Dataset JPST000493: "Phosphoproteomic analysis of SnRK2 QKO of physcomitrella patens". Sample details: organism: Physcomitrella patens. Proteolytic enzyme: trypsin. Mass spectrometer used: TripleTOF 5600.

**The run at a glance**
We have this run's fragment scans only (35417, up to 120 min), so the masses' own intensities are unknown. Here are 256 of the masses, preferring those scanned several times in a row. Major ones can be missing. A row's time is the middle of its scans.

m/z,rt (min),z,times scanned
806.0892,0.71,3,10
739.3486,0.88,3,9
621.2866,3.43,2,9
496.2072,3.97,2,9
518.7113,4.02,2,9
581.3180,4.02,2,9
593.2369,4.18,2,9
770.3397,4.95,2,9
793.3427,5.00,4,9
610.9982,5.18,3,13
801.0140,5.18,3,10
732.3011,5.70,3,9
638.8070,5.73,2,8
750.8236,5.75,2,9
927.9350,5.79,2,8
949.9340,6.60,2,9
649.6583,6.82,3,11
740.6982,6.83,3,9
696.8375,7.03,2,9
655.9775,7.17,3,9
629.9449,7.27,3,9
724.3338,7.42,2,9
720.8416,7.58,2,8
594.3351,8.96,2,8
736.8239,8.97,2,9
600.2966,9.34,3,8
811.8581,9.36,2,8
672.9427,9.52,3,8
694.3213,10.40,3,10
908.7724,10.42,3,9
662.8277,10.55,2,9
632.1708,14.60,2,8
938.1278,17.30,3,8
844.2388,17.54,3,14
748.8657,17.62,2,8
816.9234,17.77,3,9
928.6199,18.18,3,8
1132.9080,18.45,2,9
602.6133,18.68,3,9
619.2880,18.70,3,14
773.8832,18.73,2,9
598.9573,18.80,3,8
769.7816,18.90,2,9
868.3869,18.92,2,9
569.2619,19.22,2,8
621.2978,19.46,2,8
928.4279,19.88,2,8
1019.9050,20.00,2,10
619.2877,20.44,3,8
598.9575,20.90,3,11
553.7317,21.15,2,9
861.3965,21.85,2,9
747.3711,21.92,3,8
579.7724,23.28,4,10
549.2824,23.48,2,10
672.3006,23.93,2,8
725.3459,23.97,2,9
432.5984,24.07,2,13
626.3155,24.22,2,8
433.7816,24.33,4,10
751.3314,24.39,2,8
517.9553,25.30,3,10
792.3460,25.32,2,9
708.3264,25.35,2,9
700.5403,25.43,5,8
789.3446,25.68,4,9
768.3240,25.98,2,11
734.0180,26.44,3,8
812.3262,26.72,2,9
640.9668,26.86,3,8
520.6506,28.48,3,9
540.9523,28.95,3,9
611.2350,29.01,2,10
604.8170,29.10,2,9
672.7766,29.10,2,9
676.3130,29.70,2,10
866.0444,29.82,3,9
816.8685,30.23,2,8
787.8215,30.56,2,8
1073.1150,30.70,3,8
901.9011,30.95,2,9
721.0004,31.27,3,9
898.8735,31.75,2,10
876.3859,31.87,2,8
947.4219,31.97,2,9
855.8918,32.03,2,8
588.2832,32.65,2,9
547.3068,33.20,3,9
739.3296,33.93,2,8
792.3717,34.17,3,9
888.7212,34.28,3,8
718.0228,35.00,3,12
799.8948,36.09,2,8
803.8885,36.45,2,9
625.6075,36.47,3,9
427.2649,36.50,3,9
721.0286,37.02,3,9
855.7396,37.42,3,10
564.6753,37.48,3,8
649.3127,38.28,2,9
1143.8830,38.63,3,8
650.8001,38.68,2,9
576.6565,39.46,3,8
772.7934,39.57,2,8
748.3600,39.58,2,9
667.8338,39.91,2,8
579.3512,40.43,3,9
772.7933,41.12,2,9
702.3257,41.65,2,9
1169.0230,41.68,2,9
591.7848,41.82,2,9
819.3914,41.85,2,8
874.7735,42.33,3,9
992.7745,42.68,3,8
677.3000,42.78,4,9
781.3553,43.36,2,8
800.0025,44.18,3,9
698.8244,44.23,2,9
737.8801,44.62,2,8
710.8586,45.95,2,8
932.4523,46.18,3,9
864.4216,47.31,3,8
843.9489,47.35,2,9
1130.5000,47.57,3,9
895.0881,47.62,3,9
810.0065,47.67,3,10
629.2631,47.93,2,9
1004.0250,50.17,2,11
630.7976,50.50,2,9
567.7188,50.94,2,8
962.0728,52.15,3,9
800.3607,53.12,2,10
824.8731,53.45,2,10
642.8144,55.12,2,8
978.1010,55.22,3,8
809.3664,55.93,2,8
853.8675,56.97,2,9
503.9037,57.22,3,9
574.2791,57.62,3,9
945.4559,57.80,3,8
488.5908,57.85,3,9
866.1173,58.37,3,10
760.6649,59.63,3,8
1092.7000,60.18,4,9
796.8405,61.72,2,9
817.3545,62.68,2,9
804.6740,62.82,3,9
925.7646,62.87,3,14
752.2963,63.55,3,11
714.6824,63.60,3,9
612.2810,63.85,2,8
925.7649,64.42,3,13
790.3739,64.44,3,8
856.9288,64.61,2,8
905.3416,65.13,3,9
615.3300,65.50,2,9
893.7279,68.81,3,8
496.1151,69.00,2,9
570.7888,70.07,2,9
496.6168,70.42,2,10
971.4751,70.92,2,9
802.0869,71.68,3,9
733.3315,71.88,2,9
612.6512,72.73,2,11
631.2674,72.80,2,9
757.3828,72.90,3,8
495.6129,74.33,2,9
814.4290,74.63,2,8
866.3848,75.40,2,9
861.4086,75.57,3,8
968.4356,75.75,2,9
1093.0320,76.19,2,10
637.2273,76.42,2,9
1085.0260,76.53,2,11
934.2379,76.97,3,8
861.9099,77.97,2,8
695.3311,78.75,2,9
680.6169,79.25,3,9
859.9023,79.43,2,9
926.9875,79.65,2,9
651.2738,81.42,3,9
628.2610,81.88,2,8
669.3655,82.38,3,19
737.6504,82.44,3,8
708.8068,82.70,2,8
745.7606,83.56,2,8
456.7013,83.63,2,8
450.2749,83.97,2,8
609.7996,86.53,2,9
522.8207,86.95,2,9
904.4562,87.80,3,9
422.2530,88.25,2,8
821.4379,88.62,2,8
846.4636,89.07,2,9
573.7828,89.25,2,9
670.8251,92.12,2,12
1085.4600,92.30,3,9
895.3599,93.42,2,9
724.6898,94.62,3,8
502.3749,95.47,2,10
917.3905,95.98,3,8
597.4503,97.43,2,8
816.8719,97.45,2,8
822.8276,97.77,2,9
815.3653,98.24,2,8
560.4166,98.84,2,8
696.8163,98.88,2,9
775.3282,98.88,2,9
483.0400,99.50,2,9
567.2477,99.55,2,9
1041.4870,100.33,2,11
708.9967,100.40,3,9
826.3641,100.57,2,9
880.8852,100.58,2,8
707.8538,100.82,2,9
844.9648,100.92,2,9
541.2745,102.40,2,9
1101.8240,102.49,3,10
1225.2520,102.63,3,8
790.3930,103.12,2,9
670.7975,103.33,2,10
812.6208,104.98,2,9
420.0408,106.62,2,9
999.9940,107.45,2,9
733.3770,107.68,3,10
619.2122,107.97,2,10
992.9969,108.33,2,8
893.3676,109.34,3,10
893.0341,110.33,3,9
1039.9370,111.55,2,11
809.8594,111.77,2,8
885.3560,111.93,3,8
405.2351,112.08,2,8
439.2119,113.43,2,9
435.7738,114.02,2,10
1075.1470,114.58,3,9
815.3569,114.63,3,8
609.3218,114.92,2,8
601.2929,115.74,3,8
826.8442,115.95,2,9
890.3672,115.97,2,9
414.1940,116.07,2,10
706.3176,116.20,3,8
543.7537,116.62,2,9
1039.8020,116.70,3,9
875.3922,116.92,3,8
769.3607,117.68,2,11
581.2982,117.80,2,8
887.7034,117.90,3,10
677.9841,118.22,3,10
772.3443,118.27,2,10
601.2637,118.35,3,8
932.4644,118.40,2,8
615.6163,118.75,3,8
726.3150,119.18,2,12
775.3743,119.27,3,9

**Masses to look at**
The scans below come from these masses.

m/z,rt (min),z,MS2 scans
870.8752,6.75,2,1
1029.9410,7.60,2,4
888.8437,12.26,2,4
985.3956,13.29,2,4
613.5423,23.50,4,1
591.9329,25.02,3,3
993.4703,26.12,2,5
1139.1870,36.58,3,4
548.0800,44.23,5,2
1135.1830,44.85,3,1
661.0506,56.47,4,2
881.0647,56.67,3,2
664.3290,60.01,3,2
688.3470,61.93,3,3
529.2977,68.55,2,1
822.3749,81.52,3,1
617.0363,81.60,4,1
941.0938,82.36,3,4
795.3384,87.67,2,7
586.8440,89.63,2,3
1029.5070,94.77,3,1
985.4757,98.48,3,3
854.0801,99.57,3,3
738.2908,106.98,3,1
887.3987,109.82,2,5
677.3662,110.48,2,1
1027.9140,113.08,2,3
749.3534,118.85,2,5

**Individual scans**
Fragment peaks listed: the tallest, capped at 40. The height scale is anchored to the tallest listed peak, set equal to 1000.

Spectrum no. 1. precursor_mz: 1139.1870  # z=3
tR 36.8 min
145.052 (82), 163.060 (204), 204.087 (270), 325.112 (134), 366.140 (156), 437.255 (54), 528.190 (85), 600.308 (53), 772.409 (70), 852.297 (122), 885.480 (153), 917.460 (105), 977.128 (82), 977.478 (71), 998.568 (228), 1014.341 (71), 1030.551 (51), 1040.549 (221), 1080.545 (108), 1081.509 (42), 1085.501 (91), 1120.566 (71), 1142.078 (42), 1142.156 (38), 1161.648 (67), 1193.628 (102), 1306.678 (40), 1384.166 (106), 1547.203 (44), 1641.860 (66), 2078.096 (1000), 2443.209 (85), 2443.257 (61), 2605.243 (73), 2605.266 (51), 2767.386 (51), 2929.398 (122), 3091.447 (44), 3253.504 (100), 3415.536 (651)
Call: LSHVYTAIIYPN[Glycan:HexNAc2Hex7]NTLR - fairly confident, 90%
Peak identities:
mz,ion
204.087,ox HexNAc
366.140,ox HexHexNAc
437.255,b4
528.190,ox Hex2HexNAc
600.308,b5
772.409,b7
885.480,b8
998.568,b9
1161.648,b10
1384.166,Y5 2+
2078.096,Y1
2443.209,Y3
2605.266,Y4

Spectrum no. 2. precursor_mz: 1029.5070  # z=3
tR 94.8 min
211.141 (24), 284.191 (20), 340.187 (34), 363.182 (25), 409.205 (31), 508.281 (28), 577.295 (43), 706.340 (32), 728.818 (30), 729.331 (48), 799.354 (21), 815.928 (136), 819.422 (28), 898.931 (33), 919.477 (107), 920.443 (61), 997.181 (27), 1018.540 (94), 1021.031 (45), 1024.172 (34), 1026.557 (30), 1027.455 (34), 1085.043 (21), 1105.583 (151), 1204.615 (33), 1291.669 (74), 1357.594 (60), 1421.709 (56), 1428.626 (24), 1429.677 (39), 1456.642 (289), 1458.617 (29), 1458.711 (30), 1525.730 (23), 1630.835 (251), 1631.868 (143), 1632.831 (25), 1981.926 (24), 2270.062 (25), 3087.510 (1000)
Call: ISEEREPADGESGVPLESVSVTIQDVESK - fairly confident, 90%
Peak identities:
mz,ion
340.187,internal-PLE
363.182,y3
728.818,b14 2+
815.928,y15 2+
919.477,y8
1018.540,y9
1027.455,b9
1105.583,y10
1291.669,y12
1357.594,b13
1456.642,b14
1630.835,y15
1981.926,b19

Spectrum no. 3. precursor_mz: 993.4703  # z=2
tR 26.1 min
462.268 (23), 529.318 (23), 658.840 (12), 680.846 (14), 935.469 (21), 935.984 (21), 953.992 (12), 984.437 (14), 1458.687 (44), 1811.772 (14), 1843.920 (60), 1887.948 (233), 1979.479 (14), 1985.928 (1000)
Call: GVEIEPYSSLNTS[Phospho]PTRR - tentative, 40%; alternatively GVEIEPYSS[Phospho]LNTSPTRR - doubtful, 5%; alternatively GVEIEPYS[Phospho]SLNTSPTRR - doubtful, 5%; alternatively GVEIEPYSSLNT[Phospho]SPTRR - doubtful, 5%
The fragments leave the site open.
Peak identities, taking the likeliest candidate:
mz,ion
529.318,y4
680.846,y12-H3PO4 2+
1458.687,y12
1985.928,prec

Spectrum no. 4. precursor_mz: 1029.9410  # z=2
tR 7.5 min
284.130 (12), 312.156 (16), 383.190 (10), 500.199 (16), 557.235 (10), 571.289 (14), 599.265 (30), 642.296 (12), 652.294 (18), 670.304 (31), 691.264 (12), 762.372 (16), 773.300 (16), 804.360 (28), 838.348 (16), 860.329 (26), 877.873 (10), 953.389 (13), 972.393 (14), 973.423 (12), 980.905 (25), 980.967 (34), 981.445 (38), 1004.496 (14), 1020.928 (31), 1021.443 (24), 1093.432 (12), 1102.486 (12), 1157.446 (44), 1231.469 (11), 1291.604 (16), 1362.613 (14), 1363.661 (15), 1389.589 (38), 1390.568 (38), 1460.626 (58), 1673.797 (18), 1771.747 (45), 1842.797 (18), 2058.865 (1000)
Call: SEAPDVAGTEELSSES[Phospho]GSVK - tentative, 50%; alternatively SEAPDVAGTEELSSESGS[Phospho]VK - tentative, 45%
The fragments leave the site open.
Peak identities, taking the likeliest candidate:
mz,ion
312.156,internal-PDV
383.190,internal-APDV
500.199,b5
557.235,y5
599.265,b6
652.294,b7-H2O
670.304,b7
762.372,y8-H3PO4
773.300,y7
860.329,y8
877.873,y17-NH3 2+
973.423,y9
980.967,prec-H3PO4 2+
1004.496,y10-H3PO4
1020.928,prec-H2O 2+
1021.443,prec-NH3 2+
1102.486,y10
1291.604,y13-H3PO4
1362.613,y14-H3PO4
1389.589,y13
1460.626,y14
1673.797,y17-H3PO4
1771.747,y17
1842.797,y18
2058.865,prec

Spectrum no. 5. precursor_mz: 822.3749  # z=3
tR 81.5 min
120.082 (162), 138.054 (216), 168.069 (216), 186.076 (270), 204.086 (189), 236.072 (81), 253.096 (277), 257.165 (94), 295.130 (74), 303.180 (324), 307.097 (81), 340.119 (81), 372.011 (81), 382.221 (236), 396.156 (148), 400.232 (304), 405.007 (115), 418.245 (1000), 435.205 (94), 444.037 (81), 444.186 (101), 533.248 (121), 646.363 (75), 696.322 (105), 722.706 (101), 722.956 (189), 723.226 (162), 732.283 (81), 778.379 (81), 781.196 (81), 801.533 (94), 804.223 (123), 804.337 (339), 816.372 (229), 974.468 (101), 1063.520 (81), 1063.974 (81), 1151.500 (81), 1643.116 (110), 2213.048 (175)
Call: DHSLVDETDRHWEQIWDQR - tentative, 60%
Peak identities:
mz,ion
253.096,b2
303.180,y2
340.119,b3
435.205,b4-H2O
816.372,prec-H2O 3+
974.468,y7
1063.520,y16 2+
1151.500,b10-NH3
2213.048,y17

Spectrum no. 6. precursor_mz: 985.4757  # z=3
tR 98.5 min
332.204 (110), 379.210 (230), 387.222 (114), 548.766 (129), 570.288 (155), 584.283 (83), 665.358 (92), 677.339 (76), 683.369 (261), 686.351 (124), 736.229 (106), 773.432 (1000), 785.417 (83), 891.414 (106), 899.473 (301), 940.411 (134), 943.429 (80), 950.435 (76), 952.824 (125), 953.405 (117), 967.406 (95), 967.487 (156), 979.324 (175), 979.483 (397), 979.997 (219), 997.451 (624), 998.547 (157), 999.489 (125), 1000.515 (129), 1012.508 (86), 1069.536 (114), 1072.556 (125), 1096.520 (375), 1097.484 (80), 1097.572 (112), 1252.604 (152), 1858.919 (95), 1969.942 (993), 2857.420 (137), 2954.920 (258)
Call: LSQPGSLGGNTGPGSSFGTGVVGS[Phospho]PPSIGFR - fairly confident, 90%
Peak identities:
mz,ion
379.210,y3
387.222,y7 2+
548.766,y10 2+
570.288,b6
665.358,b7-H2O
677.339,y13 2+
683.369,b7
773.432,y7
899.473,y9-H3PO4
940.411,y8
943.429,y19 2+
952.824,prec-H3PO4 3+
979.483,prec-H2O 3+
997.451,y9
998.547,y10-H3PO4
1012.508,b11
1069.536,b12
1096.520,y10
1252.604,y12
1858.919,b21

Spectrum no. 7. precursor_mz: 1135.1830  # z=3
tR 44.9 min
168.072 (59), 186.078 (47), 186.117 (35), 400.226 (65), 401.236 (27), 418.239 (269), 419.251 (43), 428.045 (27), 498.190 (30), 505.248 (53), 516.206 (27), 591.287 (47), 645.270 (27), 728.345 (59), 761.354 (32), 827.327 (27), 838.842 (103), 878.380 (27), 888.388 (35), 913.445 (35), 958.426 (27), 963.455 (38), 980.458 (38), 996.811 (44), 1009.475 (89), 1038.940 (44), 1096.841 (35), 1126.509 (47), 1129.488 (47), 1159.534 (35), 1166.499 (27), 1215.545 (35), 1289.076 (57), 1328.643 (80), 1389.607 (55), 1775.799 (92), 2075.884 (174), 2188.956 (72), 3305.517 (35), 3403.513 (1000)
Call: NVDSPLNSM[Oxidation]IQLPSSQPTSGASS[Phospho]PPSHGSGQSR - tentative, 55%; alternatively NVDSPLNSM[Oxidation]IQLPSSQPTS[Phospho]GASSPPSHGSGQSR - doubtful, 15%; alternatively NVDSPLNSM[Oxidation]IQLPSSQPTSGAS[Phospho]SPPSHGSGQSR - doubtful, 10%; alternatively NVDSPLNSM[Oxidation]IQLPSSQPT[Phospho]SGASSPPSHGSGQSR - doubtful, 5%
The fragments leave the site open.
Peak identities, taking the likeliest candidate:
mz,ion
505.248,y10 2+
591.287,y6
728.345,y7
838.842,y17 2+
1009.475,y10
1129.488,prec-NH3 3+
1215.545,b11
1289.076,y25 2+
1328.643,b12
1389.607,y27 2+
2075.884,y21
2188.956,y22
3403.513,prec

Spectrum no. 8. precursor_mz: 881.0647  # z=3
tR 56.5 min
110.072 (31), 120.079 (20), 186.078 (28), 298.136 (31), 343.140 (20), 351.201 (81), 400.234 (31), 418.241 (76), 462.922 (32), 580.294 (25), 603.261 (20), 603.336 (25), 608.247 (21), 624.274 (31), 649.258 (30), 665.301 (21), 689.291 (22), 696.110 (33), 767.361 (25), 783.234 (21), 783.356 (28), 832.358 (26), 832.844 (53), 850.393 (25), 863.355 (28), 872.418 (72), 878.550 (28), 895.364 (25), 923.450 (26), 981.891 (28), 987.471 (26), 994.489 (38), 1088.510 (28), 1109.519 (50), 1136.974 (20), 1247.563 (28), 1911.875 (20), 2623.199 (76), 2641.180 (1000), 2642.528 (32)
Call: ESVDDGKHEANAAAHDAEDVASAFGK - tentative, 60%
Peak identities:
mz,ion
110.072,immonium H
120.079,immonium F
298.136,b3-H2O
351.201,y3
923.450,y9
981.891,b19 2+
994.489,y10
1109.519,y11
1136.974,b23-H2O 2+
1247.563,y25-H2O 2+
2641.180,prec

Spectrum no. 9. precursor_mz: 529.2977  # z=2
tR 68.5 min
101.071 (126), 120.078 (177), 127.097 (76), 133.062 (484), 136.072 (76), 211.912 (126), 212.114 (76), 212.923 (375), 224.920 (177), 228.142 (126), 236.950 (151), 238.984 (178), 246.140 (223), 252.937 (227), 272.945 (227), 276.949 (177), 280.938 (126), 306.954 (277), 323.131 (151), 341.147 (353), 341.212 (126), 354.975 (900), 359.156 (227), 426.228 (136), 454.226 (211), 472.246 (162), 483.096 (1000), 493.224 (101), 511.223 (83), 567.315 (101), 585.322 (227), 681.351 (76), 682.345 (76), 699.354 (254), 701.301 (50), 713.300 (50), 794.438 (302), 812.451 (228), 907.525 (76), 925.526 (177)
Call: ETQLINIIN - confident, 99%
Peak identities:
mz,ion
101.071,immonium Q
133.062,y1
341.147,b3-H2O
359.156,b3
454.226,b4-H2O
472.246,b4
567.315,b5-H2O
585.322,b5
681.351,b6-H2O
682.345,b6-NH3
699.354,b6
794.438,b7-H2O
812.451,b7
907.525,b8-H2O
925.526,b8

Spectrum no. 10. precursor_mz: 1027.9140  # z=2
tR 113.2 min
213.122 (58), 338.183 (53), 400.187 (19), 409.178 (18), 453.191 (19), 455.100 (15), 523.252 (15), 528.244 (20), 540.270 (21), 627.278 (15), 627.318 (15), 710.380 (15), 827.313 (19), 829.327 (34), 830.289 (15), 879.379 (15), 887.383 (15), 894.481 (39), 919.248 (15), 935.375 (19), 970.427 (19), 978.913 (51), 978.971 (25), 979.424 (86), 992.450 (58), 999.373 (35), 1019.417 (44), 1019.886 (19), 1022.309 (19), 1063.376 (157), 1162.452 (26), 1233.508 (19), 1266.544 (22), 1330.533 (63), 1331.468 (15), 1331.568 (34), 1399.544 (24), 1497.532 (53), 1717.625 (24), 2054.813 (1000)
Call: ISSNGVS[Phospho]PAVSM[Oxidation]NM[Oxidation]DDYR - fairly confident, 90%
Peak identities:
mz,ion
338.183,y2
540.270,b6-H2O
627.318,b7-H3PO4
827.313,y14 2+
829.327,y6
894.481,b10-H3PO4
978.913,prec-H3PO4 2+
992.450,b10
1019.417,prec-NH3 2+
1063.376,y8
1162.452,y9
1233.508,y10
1266.544,y11-CH4SO
1330.533,y11
1399.544,y12-H3PO4
1497.532,y12
1717.625,b16
2054.813,prec

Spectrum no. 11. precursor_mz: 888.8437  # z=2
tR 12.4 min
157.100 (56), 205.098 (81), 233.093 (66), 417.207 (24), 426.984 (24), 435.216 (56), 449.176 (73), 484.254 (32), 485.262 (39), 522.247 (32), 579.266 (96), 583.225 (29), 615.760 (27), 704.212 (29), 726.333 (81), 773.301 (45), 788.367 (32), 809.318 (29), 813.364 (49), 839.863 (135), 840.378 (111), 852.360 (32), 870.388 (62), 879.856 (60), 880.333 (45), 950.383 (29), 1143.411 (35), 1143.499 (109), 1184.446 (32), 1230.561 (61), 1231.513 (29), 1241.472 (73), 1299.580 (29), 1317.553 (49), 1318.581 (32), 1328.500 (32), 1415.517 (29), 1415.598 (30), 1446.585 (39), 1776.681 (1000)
Call: TMESSGS[Phospho]FGSFGSSGGSK - confident, 99%
Peak identities:
mz,ion
205.098,a2
233.093,b2
417.207,y5-H2O
435.216,y5
522.247,y6
579.266,y7
615.760,y14-H3PO4 2+
726.333,y8
809.318,b8-H3PO4
813.364,y9
870.388,y10
880.333,prec-NH3 2+
1143.499,y13-H3PO4
1184.446,y12
1241.472,y13
1317.553,y15-H3PO4
1328.500,y14
1415.517,y15
1446.585,y16-H3PO4

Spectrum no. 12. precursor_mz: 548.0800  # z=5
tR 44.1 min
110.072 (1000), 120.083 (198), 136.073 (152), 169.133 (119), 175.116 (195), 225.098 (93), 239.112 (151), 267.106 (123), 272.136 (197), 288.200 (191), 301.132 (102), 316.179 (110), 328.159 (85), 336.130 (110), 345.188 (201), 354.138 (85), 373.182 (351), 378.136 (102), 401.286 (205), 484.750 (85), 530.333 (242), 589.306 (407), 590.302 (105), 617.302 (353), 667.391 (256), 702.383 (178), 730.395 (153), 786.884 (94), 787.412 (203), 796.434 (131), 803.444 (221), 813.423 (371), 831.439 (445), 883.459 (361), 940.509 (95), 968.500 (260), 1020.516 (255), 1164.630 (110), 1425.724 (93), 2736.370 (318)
Call: RDTPFLTHPVFNQYHSEHELLR - confident, 99%
Peak identities:
mz,ion
110.072,immonium H
120.083,immonium F
136.073,immonium Y
175.116,y1
225.098,internal-HS
272.136,b2
288.200,y2
301.132,internal-YH
345.188,a3
373.182,b3
401.286,y3
484.750,b8 2+
530.333,y4
590.302,y14 3+
617.302,b5
667.391,y5
730.395,b6
786.884,y12 2+
796.434,y6
803.444,a7
813.423,b7-H2O
831.439,b7
883.459,y7
940.509,a8
968.500,b8
1020.516,y8
1164.630,b10
1425.724,b12
2736.370,prec

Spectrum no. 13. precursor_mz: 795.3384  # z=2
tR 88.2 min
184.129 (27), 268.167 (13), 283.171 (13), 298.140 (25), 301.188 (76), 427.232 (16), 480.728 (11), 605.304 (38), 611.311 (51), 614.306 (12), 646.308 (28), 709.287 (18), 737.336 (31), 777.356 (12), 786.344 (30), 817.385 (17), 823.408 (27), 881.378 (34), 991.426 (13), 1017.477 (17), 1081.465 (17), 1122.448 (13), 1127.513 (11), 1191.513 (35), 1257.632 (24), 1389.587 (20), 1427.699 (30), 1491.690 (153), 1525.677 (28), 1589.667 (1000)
Call: [Acetyl]-SAPLGHM[Oxidation]EPSGS[Phospho]PGK - fairly confident, 95%
Peak identities:
mz,ion
268.167,internal-PLG
298.140,b3
301.188,y3
427.232,y5-H3PO4
605.304,b6
611.311,y7-H3PO4
646.308,y13-H3PO4 2+
709.287,y7
786.344,prec-H2O 2+
817.385,b8-CH4SO
881.378,b8
1081.465,y11-H3PO4
1122.448,y10
1191.513,b12-H3PO4
1389.587,y13
1589.667,prec

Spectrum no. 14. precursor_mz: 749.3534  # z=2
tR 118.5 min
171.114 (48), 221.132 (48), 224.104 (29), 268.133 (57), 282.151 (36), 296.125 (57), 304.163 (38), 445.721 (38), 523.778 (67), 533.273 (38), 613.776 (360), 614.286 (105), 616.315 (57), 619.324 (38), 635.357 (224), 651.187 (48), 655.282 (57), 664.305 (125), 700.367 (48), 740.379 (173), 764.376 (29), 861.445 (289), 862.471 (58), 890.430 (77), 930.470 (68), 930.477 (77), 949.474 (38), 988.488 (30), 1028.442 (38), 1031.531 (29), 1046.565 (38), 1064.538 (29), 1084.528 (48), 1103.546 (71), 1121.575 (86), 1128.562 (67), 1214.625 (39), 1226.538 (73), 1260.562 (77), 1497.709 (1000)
Call: AVTPTS[Phospho]PEPYTVR - confident, 99%
Peak identities:
mz,ion
171.114,b2
613.776,y10 2+
635.357,y5
655.282,y11-H2O 2+
664.305,y11 2+
700.367,prec-H3PO4 2+
861.445,y7
930.470,y8-H3PO4
1028.442,y8
1031.531,y9-H3PO4
1128.562,y10-H3PO4
1226.538,y10

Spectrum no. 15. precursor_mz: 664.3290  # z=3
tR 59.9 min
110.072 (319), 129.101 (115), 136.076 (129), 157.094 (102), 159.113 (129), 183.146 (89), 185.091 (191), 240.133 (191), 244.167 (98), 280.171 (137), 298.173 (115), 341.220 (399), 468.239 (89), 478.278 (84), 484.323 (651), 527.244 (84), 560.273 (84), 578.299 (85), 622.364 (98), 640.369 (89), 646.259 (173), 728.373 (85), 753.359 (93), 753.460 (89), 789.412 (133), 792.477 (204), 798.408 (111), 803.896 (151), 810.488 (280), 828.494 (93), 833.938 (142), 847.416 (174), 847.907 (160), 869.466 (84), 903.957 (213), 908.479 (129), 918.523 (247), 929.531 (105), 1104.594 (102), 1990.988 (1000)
Call: SPLSTGGQFAHGLSS[Phospho]PVLR - leaning, 70%; alternatively SPLSTGGQFAHGLS[Phospho]SPVLR - doubtful, 20%
The fragments leave the site open.
Peak identities, taking the likeliest candidate:
mz,ion
110.072,immonium H
157.094,a2
185.091,b2
298.173,b3
468.239,b5-H2O
484.323,y4
640.369,y6-H3PO4
753.359,y14 2+
753.460,y7-H3PO4
798.408,y16-H3PO4 2+
803.896,y15 2+
810.488,y8-H3PO4
847.416,y16 2+
903.957,y17 2+

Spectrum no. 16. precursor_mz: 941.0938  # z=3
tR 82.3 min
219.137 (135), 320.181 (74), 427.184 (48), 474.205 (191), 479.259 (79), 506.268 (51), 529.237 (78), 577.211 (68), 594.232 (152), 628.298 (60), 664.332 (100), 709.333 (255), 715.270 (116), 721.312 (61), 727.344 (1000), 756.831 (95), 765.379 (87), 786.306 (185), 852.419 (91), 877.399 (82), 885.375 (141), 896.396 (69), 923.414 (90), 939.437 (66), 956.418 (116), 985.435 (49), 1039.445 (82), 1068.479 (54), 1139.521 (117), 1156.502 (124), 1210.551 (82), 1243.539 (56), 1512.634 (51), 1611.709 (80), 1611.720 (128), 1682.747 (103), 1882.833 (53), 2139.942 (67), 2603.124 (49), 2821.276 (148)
Call: M[Oxidation]TPQPGVPAEEC[Carbamidomethyl]GAAVAAESSTGTWTTV - fairly confident, 85%
Peak identities:
mz,ion
219.137,y2
320.181,y3
427.184,internal-PAEE
474.205,b4
479.259,internal-PQPGV
506.268,y4
664.332,y6
709.333,b7-H2O
727.344,b7
765.379,y7
852.419,y8
939.437,y9
1068.479,y10
1139.521,y11
1210.551,y12
1512.634,b15
1611.709,b16
1682.747,b17
1882.833,b19
2139.942,b22-H2O
2603.124,b26
2821.276,prec

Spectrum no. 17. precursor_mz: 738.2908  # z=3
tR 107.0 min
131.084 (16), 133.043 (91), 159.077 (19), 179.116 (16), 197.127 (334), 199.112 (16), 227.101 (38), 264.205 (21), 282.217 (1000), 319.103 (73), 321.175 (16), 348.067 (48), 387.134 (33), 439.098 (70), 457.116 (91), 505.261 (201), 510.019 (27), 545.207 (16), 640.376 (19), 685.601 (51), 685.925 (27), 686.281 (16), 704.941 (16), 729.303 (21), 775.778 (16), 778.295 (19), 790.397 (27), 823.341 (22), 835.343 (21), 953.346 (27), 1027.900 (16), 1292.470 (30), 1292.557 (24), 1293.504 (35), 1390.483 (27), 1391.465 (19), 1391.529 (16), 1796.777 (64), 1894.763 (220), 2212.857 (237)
Call: SAC[Carbamidomethyl]PEIC[Carbamidomethyl]EGHS[Phospho]DLGDPSSSK - fairly confident, 90%
Peak identities:
mz,ion
131.084,a2
133.043,immonium C(cam)
159.077,b2
321.175,y3
387.134,internal-C[Carbamidomethyl]PE
505.261,y5
545.207,b5
685.601,y18 3+
686.281,internal-PEIC[Carbamidomethyl]EG
729.303,y14-H3PO4 2+
778.295,y14 2+
790.397,y8
1027.900,y18 2+
1796.777,y17-H3PO4
1894.763,y17
2212.857,prec

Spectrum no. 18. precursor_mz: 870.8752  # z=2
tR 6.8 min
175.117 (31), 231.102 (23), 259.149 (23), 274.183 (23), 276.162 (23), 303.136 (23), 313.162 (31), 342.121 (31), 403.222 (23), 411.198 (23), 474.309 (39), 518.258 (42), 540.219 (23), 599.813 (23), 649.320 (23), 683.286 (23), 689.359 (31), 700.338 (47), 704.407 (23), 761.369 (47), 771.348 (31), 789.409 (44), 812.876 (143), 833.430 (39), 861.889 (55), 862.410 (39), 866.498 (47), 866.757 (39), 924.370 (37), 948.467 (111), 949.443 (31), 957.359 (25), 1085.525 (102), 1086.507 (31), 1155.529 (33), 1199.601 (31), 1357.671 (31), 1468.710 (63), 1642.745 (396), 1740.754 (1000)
Call: S[Phospho]SSSNLHDETESLVR - tentative, 50%; alternatively SSS[Phospho]SNLHDETESLVR - doubtful, 30%; alternatively SS[Phospho]SSNLHDETESLVR - doubtful, 15%
The fragments leave the site open.
Peak identities, taking the likeliest candidate:
mz,ion
175.117,y1
274.183,y2
474.309,y4
599.813,y10 2+
700.338,y12 2+
704.407,y6
833.430,y7
948.467,y8
1085.525,y9
1468.710,y13-H2O
1740.754,prec

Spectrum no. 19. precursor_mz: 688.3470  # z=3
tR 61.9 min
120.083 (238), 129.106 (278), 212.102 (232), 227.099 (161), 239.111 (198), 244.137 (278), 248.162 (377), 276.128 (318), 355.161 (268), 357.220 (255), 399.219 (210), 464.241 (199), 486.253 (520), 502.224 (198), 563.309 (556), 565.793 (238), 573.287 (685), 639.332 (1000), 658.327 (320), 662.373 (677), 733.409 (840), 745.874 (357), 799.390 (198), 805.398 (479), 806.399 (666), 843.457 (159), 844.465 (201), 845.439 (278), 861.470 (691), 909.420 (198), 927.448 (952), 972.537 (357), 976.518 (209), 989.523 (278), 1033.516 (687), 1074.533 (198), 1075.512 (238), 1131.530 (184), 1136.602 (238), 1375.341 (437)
Call: DKIESPEQFQQAVDTVTK - confident, 99%
Peak identities:
mz,ion
120.083,immonium F
227.099,b2-NH3
248.162,y2
355.161,internal-PEQ
357.220,b3
486.253,b4
563.309,y5
573.287,b5
662.373,y6
733.409,y7
745.874,y13 2+
799.390,b7
843.457,y8-H2O
861.470,y8
909.420,b8-H2O
927.448,b8
989.523,y9
1136.602,y10

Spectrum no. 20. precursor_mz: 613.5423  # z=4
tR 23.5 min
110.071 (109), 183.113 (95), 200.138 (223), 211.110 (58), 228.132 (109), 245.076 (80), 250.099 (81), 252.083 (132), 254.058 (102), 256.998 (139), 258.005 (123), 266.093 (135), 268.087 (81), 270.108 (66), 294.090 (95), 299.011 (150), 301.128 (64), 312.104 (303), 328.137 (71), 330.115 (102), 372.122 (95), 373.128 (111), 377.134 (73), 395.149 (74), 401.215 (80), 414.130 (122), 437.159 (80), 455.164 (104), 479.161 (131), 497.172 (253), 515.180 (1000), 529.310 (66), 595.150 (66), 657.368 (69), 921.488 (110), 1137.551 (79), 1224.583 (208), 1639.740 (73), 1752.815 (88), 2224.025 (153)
Call: NLGADEVLDYHSTDYTQKPER - fairly confident, 90%
Peak identities:
mz,ion
110.071,immonium H
200.138,a2
211.110,b2-NH3
228.132,b2
401.215,y3
529.310,y4
657.368,y5
921.488,y7
1137.551,y9
1224.583,y10
1639.740,y13
1752.815,y14
2224.025,y19

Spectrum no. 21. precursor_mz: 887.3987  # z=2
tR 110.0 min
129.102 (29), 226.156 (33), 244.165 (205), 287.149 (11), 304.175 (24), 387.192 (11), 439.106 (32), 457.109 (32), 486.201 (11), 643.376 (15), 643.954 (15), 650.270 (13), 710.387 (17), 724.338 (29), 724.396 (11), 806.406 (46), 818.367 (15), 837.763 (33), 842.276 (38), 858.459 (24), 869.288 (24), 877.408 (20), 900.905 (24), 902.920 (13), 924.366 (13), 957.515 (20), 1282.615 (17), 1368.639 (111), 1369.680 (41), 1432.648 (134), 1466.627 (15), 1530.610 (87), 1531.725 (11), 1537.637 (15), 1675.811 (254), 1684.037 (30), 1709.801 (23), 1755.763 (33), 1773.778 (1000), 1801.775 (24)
Call: FRPLESQVS[Phospho]M[Oxidation]GSDPK - leaning, 70%; alternatively FRPLESQVSM[Oxidation]GS[Phospho]DPK - doubtful, 15%
The fragments leave the site open.
Peak identities, taking the likeliest candidate:
mz,ion
129.102,y1-H2O
244.165,y2
287.149,b2-NH3
304.175,b2
650.270,y6
818.367,y8-H3PO4
858.459,b7
957.515,b8
1432.648,b13-H3PO4
1466.627,b13-CH4SO
1530.610,b13
1773.778,prec

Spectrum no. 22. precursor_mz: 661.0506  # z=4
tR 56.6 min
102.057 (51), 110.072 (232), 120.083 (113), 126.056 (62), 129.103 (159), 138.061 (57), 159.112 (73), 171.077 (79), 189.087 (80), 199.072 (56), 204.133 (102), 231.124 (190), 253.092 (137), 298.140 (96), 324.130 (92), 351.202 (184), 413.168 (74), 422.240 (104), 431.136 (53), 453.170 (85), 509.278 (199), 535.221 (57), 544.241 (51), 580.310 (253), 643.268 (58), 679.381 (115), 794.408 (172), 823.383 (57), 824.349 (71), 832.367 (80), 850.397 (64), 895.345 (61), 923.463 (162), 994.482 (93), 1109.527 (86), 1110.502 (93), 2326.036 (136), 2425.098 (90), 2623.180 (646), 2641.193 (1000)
Call: ESVDDGKHEANAAAHDAEDVASAFGK - confident, 99%
Peak identities:
mz,ion
110.072,immonium H
120.083,immonium F
129.103,y1-H2O
189.087,a2
199.072,b2-H2O
204.133,y2
253.092,internal-HD
298.140,b3-H2O
324.130,internal-AHD
351.202,y3
413.168,b4-H2O
422.240,y4
509.278,y5
580.310,y6
679.381,y7
794.408,y8
824.349,b16 2+
832.367,b25 3+
923.463,y9
994.482,y10
1109.527,y11
2326.036,y23
2425.098,y24
2641.193,prec

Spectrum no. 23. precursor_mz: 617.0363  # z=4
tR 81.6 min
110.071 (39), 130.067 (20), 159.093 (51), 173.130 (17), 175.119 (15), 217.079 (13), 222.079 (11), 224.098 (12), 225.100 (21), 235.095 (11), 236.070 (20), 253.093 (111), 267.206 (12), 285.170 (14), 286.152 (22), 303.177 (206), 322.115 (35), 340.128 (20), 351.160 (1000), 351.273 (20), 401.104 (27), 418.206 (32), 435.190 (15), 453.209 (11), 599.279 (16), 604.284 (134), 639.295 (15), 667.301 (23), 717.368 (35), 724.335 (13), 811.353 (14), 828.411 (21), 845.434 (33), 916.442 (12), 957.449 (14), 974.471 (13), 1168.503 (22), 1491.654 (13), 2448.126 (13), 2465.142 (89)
Call: DHSLVDETDRHWEQIWDQR - confident, 99%
Peak identities:
mz,ion
110.071,immonium H
159.093,immonium W
175.119,y1
225.100,a2
253.093,b2
286.152,y2-NH3
303.177,y2
322.115,b3-H2O
340.128,b3
418.206,y3
435.190,b4-H2O
453.209,b4
604.284,y4
667.301,b6
717.368,y5
828.411,y6-NH3
845.434,y6
974.471,y7
1168.503,b10
1491.654,b12

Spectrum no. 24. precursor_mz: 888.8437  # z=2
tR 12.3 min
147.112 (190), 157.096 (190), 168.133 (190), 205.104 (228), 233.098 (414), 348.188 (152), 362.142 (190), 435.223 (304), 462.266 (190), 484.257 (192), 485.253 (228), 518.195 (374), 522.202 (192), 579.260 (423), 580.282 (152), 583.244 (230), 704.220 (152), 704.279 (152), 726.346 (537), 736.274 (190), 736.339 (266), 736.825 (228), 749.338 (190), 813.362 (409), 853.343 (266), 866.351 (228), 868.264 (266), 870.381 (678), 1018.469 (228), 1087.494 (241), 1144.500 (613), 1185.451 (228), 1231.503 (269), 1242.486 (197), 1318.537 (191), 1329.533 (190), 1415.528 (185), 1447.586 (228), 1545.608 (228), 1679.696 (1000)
Call: TMES[Phospho]SGSFGSFGSSGGSK - doubtful, 35%; alternatively TMESS[Phospho]GSFGSFGSSGGSK - doubtful, 30%; alternatively TMESSGS[Phospho]FGSFGSSGGSK - doubtful, 30%
The fragments leave the site open.
Peak identities, taking the likeliest candidate:
mz,ion
147.112,y1
205.104,a2
233.098,b2
348.188,y4
362.142,b3
435.223,y5
518.195,b5-H3PO4
726.346,y8
813.362,y9
866.351,b9-H3PO4
870.381,y10
1144.500,y13-NH3
1231.503,y14-NH3
1415.528,y15

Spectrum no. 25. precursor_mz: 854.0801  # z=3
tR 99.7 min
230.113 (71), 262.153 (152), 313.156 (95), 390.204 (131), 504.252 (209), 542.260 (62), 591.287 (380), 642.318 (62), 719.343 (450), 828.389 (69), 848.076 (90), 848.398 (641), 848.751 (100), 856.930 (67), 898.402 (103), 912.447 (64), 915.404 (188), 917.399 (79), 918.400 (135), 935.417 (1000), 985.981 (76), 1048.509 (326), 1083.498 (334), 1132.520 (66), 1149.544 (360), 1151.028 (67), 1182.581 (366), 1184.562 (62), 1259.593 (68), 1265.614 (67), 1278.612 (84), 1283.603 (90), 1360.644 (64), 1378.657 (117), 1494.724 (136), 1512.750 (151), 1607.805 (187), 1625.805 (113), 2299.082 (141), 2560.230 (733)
Call: NVTTTHSSSPAVTQTLSEQSNQSR - confident, 99%
Peak identities:
mz,ion
230.113,internal-TQ
262.153,y2
390.204,y3
504.252,y4
542.260,b11 2+
591.287,y5
642.318,b13 2+
719.343,y6
828.389,b8
848.076,prec-H2O 3+
848.398,y7
856.930,b17 2+
898.402,b9-NH3
912.447,b18-H2O 2+
915.404,b9
917.399,y8-H2O
918.400,y8-NH3
935.417,y8
1048.509,y9
1083.498,b11
1132.520,y10-NH3
1149.544,y10
1182.581,b12
1184.562,b23-H2O 2+
1259.593,y11-H2O
1265.614,b13-H2O
1283.603,b13
1360.644,y12-H2O
1378.657,y12
1494.724,b15-H2O
1512.750,b15
1607.805,b16-H2O
1625.805,b16
2299.082,b22
2560.230,prec

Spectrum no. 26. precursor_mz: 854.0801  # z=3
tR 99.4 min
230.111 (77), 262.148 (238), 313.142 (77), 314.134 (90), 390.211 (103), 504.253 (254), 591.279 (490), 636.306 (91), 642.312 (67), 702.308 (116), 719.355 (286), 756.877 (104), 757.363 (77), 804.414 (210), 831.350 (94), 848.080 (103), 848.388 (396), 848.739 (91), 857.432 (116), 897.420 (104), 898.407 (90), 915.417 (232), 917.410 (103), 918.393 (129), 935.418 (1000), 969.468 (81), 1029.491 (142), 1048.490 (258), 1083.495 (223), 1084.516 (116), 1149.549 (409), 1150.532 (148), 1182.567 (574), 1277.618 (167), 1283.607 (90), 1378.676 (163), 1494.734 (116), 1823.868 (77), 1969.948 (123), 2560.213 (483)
The same precursor as scan 25 and at about the same time. Recurring here: that scan's y4, y5, y6, y7, y8, y9, y10 and y12.
Call: NVTTTHSSSPAVTQTLSEQSNQSR - confident, 99%
Peak identities:
mz,ion
262.148,y2
390.211,y3
504.253,y4
591.279,y5
636.306,b6-H2O
642.312,b13 2+
702.308,y6-NH3
719.355,y6
756.877,b15 2+
804.414,b16-H2O 2+
831.350,y7-NH3
848.080,prec-H2O 3+
848.388,y7
897.420,b9-H2O
898.407,b9-NH3
915.417,b9
917.410,y8-H2O
918.393,y8-NH3
935.418,y8
1048.490,y9
1083.495,b11
1149.549,y10
1182.567,b12
1277.618,y11
1283.607,b13
1378.676,y12
1494.734,b15-H2O
1823.868,b18-H2O
1969.948,b19
2560.213,prec

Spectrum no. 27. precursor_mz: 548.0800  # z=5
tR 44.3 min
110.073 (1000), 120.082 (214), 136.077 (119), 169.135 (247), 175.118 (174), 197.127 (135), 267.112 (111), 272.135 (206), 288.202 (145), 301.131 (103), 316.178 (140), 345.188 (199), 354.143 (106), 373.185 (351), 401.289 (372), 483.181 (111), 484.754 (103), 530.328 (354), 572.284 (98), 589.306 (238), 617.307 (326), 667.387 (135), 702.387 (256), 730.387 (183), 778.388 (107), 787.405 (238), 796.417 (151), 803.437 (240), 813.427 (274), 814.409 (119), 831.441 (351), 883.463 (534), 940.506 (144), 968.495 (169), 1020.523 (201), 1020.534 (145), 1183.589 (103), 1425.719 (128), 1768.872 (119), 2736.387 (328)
The same precursor as scan 12 and at about the same time. Shared peaks include that scan's y1, y2, y3, y4, y5, y6, y7 and y8.
Call: RDTPFLTHPVFNQYHSEHELLR - confident, 99%
Peak identities:
mz,ion
110.073,immonium H
120.082,immonium F
136.077,immonium Y
169.135,internal-PV-CO
175.118,y1
197.127,internal-PV
272.135,b2
288.202,y2
301.131,internal-YH
345.188,a3
354.143,internal-HSE
373.185,b3
401.289,y3
483.181,internal-SEHE
484.754,b8 2+
530.328,y4
589.306,a5
617.307,b5
667.387,y5
730.387,b6
796.417,y6
803.437,a7
813.427,b7-H2O
814.409,b7-NH3
831.441,b7
883.463,y7
940.506,a8
968.495,b8
1020.523,y8
1183.589,y9
1425.719,b12
1768.872,y14

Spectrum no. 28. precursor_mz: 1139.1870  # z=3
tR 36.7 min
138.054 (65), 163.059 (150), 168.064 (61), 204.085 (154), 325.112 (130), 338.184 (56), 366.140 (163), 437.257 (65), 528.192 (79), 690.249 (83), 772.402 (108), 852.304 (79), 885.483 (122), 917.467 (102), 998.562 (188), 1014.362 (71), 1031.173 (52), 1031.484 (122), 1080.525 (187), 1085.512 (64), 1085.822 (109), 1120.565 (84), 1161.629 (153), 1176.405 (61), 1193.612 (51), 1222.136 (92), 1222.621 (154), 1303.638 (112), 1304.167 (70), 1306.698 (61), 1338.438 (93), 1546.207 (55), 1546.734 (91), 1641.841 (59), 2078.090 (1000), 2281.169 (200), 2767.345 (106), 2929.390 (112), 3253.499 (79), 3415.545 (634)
Call: LSHVYTAIIYPN[Glycan:HexNAc2Hex7]NTLR - fairly confident, 90%
Peak identities:
mz,ion
138.054,ox HexNAc fragment
168.064,ox HexNAc-2H2O
204.085,ox HexNAc
338.184,b3
366.140,ox HexHexNAc
437.257,b4
528.192,ox Hex2HexNAc
772.402,b7
885.483,b8
998.562,b9
1161.629,b10
1222.136,Y3 2+
2078.090,Y1
2281.169,Y2
2767.345,Y5
3415.545,prec

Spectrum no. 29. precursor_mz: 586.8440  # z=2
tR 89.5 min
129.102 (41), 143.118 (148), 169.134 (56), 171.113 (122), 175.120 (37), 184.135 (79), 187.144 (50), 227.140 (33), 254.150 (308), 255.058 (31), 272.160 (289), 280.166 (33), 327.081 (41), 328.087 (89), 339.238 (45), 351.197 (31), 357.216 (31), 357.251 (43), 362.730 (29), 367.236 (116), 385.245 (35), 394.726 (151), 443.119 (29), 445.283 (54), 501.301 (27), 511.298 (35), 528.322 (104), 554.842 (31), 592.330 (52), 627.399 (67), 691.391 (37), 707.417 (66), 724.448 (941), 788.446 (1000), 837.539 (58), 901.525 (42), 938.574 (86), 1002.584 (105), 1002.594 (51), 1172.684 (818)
Call: AVTIPVM[Oxidation]AKAR - confident, 99%
Peak identities:
mz,ion
143.118,a2
171.113,b2
175.120,y1
254.150,b3-H2O
272.160,b3
357.251,a4
367.236,b4-H2O
385.245,b4
394.726,y7 2+
445.283,y4
528.322,y5-CH4SO
554.842,prec-CH4SO 2+
592.330,y5
691.391,y6
724.448,y7-CH4SO
788.446,y7
901.525,y8
938.574,y9-CH4SO
1002.584,y9
1172.684,prec

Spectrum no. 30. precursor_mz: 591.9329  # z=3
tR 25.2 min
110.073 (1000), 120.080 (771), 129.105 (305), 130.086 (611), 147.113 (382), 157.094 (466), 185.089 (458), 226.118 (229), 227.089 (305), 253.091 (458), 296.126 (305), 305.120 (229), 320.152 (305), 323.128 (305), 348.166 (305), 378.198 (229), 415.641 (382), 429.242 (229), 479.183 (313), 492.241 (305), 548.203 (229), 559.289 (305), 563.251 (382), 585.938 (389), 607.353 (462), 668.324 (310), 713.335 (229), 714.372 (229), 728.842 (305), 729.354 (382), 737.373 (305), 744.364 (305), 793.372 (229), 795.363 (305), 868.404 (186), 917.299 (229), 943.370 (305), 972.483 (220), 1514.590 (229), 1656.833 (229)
Call: SPSS[Phospho]PEHDLHAEFLK - leaning, 65%; alternatively SPS[Phospho]SPEHDLHAEFLK - doubtful, 20%
The fragments leave the site open.
Peak identities, taking the likeliest candidate:
mz,ion
110.073,immonium H
120.080,immonium F
130.086,y1-NH3
147.113,y1
157.094,a2
185.089,b2
253.091,internal-HD
429.242,y7 2+
479.183,internal-PEHD
585.938,prec-H2O 3+
607.353,y5
795.363,y13 2+
917.299,b8
1514.590,b13

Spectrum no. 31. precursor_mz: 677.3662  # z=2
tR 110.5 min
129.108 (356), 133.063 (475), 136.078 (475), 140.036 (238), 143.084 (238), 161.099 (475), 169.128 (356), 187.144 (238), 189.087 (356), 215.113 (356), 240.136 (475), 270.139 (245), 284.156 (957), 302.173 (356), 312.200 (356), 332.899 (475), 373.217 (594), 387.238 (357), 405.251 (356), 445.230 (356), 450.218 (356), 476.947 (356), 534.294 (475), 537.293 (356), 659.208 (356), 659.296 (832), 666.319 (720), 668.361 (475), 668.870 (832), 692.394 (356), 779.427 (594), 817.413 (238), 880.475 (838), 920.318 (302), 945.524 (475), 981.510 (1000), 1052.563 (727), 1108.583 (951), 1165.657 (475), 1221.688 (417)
Call: STLATTLEKYLN - confident, 99%
Peak identities:
mz,ion
133.063,y1
136.078,immonium Y
189.087,b2
284.156,b3-H2O
302.173,b3
405.251,internal-KYL
445.230,internal-TTLE
534.294,internal-LEKY
537.293,y4
668.361,prec-H2O 2+
779.427,y6
880.475,y7
945.524,b9
981.510,y8
1052.563,y9
1108.583,b10
1165.657,y10
1221.688,b11

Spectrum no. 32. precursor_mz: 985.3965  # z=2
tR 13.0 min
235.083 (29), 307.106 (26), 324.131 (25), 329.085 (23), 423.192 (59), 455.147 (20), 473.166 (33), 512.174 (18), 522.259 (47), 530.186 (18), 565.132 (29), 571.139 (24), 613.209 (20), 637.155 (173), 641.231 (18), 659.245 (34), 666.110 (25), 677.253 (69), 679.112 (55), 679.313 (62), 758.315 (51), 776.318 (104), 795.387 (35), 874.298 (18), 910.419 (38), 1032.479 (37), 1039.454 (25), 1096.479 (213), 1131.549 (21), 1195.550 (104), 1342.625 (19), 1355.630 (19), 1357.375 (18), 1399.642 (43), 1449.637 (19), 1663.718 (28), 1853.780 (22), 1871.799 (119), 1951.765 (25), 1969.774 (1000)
Call: GSGS[Phospho]SDGFVGEDSSVVM[Oxidation]EK - tentative, 40%; alternatively GSGSS[Phospho]DGFVGEDSSVVM[Oxidation]EK - doubtful, 35%; alternatively GS[Phospho]GSSDGFVGEDSSVVM[Oxidation]EK - doubtful, 15%
The fragments leave the site open.
Peak identities, taking the likeliest candidate:
mz,ion
423.192,y3
473.166,b6-H3PO4
522.259,y4
530.186,b7-H3PO4
571.139,b6
677.253,b8-H3PO4
776.318,b9-H3PO4
795.387,y7
874.298,b9
910.419,y8
1032.479,y10-CH4SO
1039.454,y9
1096.479,y10
1131.549,y11-CH4SO
1195.550,y11
1342.625,y12
1399.642,y13
1969.774,prec

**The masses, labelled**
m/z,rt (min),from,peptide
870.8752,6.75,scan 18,S[Phospho]SSSNLHDETESLVR (site uncertain)
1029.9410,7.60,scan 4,SEAPDVAGTEELSSES[Phospho]GSVK (site uncertain)
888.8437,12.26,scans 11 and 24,TMESSGS[Phospho]FGSFGSSGGSK
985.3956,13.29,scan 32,GSGS[Phospho]SDGFVGEDSSVVM[Oxidation]EK (site uncertain)
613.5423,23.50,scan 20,NLGADEVLDYHSTDYTQKPER
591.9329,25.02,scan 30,SPSS[Phospho]PEHDLHAEFLK (site uncertain)
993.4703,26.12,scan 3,GVEIEPYSSLNTS[Phospho]PTRR (only a guess)
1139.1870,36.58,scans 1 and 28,LSHVYTAIIYPN[Glycan:HexNAc2Hex7]NTLR
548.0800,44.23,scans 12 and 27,RDTPFLTHPVFNQYHSEHELLR
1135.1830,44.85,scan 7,NVDSPLNSM[Oxidation]IQLPSSQPTSGASS[Phospho]PPSHGSGQSR (site uncertain)
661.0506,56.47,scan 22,ESVDDGKHEANAAAHDAEDVASAFGK
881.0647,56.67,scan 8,ESVDDGKHEANAAAHDAEDVASAFGK (uncertain)
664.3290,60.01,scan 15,SPLSTGGQFAHGLSS[Phospho]PVLR (site uncertain)
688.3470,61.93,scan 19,DKIESPEQFQQAVDTVTK
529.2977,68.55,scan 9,ETQLINIIN
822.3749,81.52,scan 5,DHSLVDETDRHWEQIWDQR (uncertain)
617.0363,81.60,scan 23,DHSLVDETDRHWEQIWDQR
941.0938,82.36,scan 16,M[Oxidation]TPQPGVPAEEC[Carbamidomethyl]GAAVAAESSTGTWTTV
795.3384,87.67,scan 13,[Acetyl]-SAPLGHM[Oxidation]EPSGS[Phospho]PGK
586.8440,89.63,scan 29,AVTIPVM[Oxidation]AKAR
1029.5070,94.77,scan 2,ISEEREPADGESGVPLESVSVTIQDVESK
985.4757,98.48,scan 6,LSQPGSLGGNTGPGSSFGTGVVGS[Phospho]PPSIGFR
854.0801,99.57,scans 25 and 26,NVTTTHSSSPAVTQTLSEQSNQSR
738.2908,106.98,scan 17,SAC[Carbamidomethyl]PEIC[Carbamidomethyl]EGHS[Phospho]DLGDPSSSK
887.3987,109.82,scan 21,FRPLESQVS[Phospho]M[Oxidation]GSDPK (site uncertain)
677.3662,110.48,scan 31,STLATTLEKYLN
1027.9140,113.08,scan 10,ISSNGVS[Phospho]PAVSM[Oxidation]NM[Oxidation]DDYR
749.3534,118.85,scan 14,AVTPTS[Phospho]PEPYTVR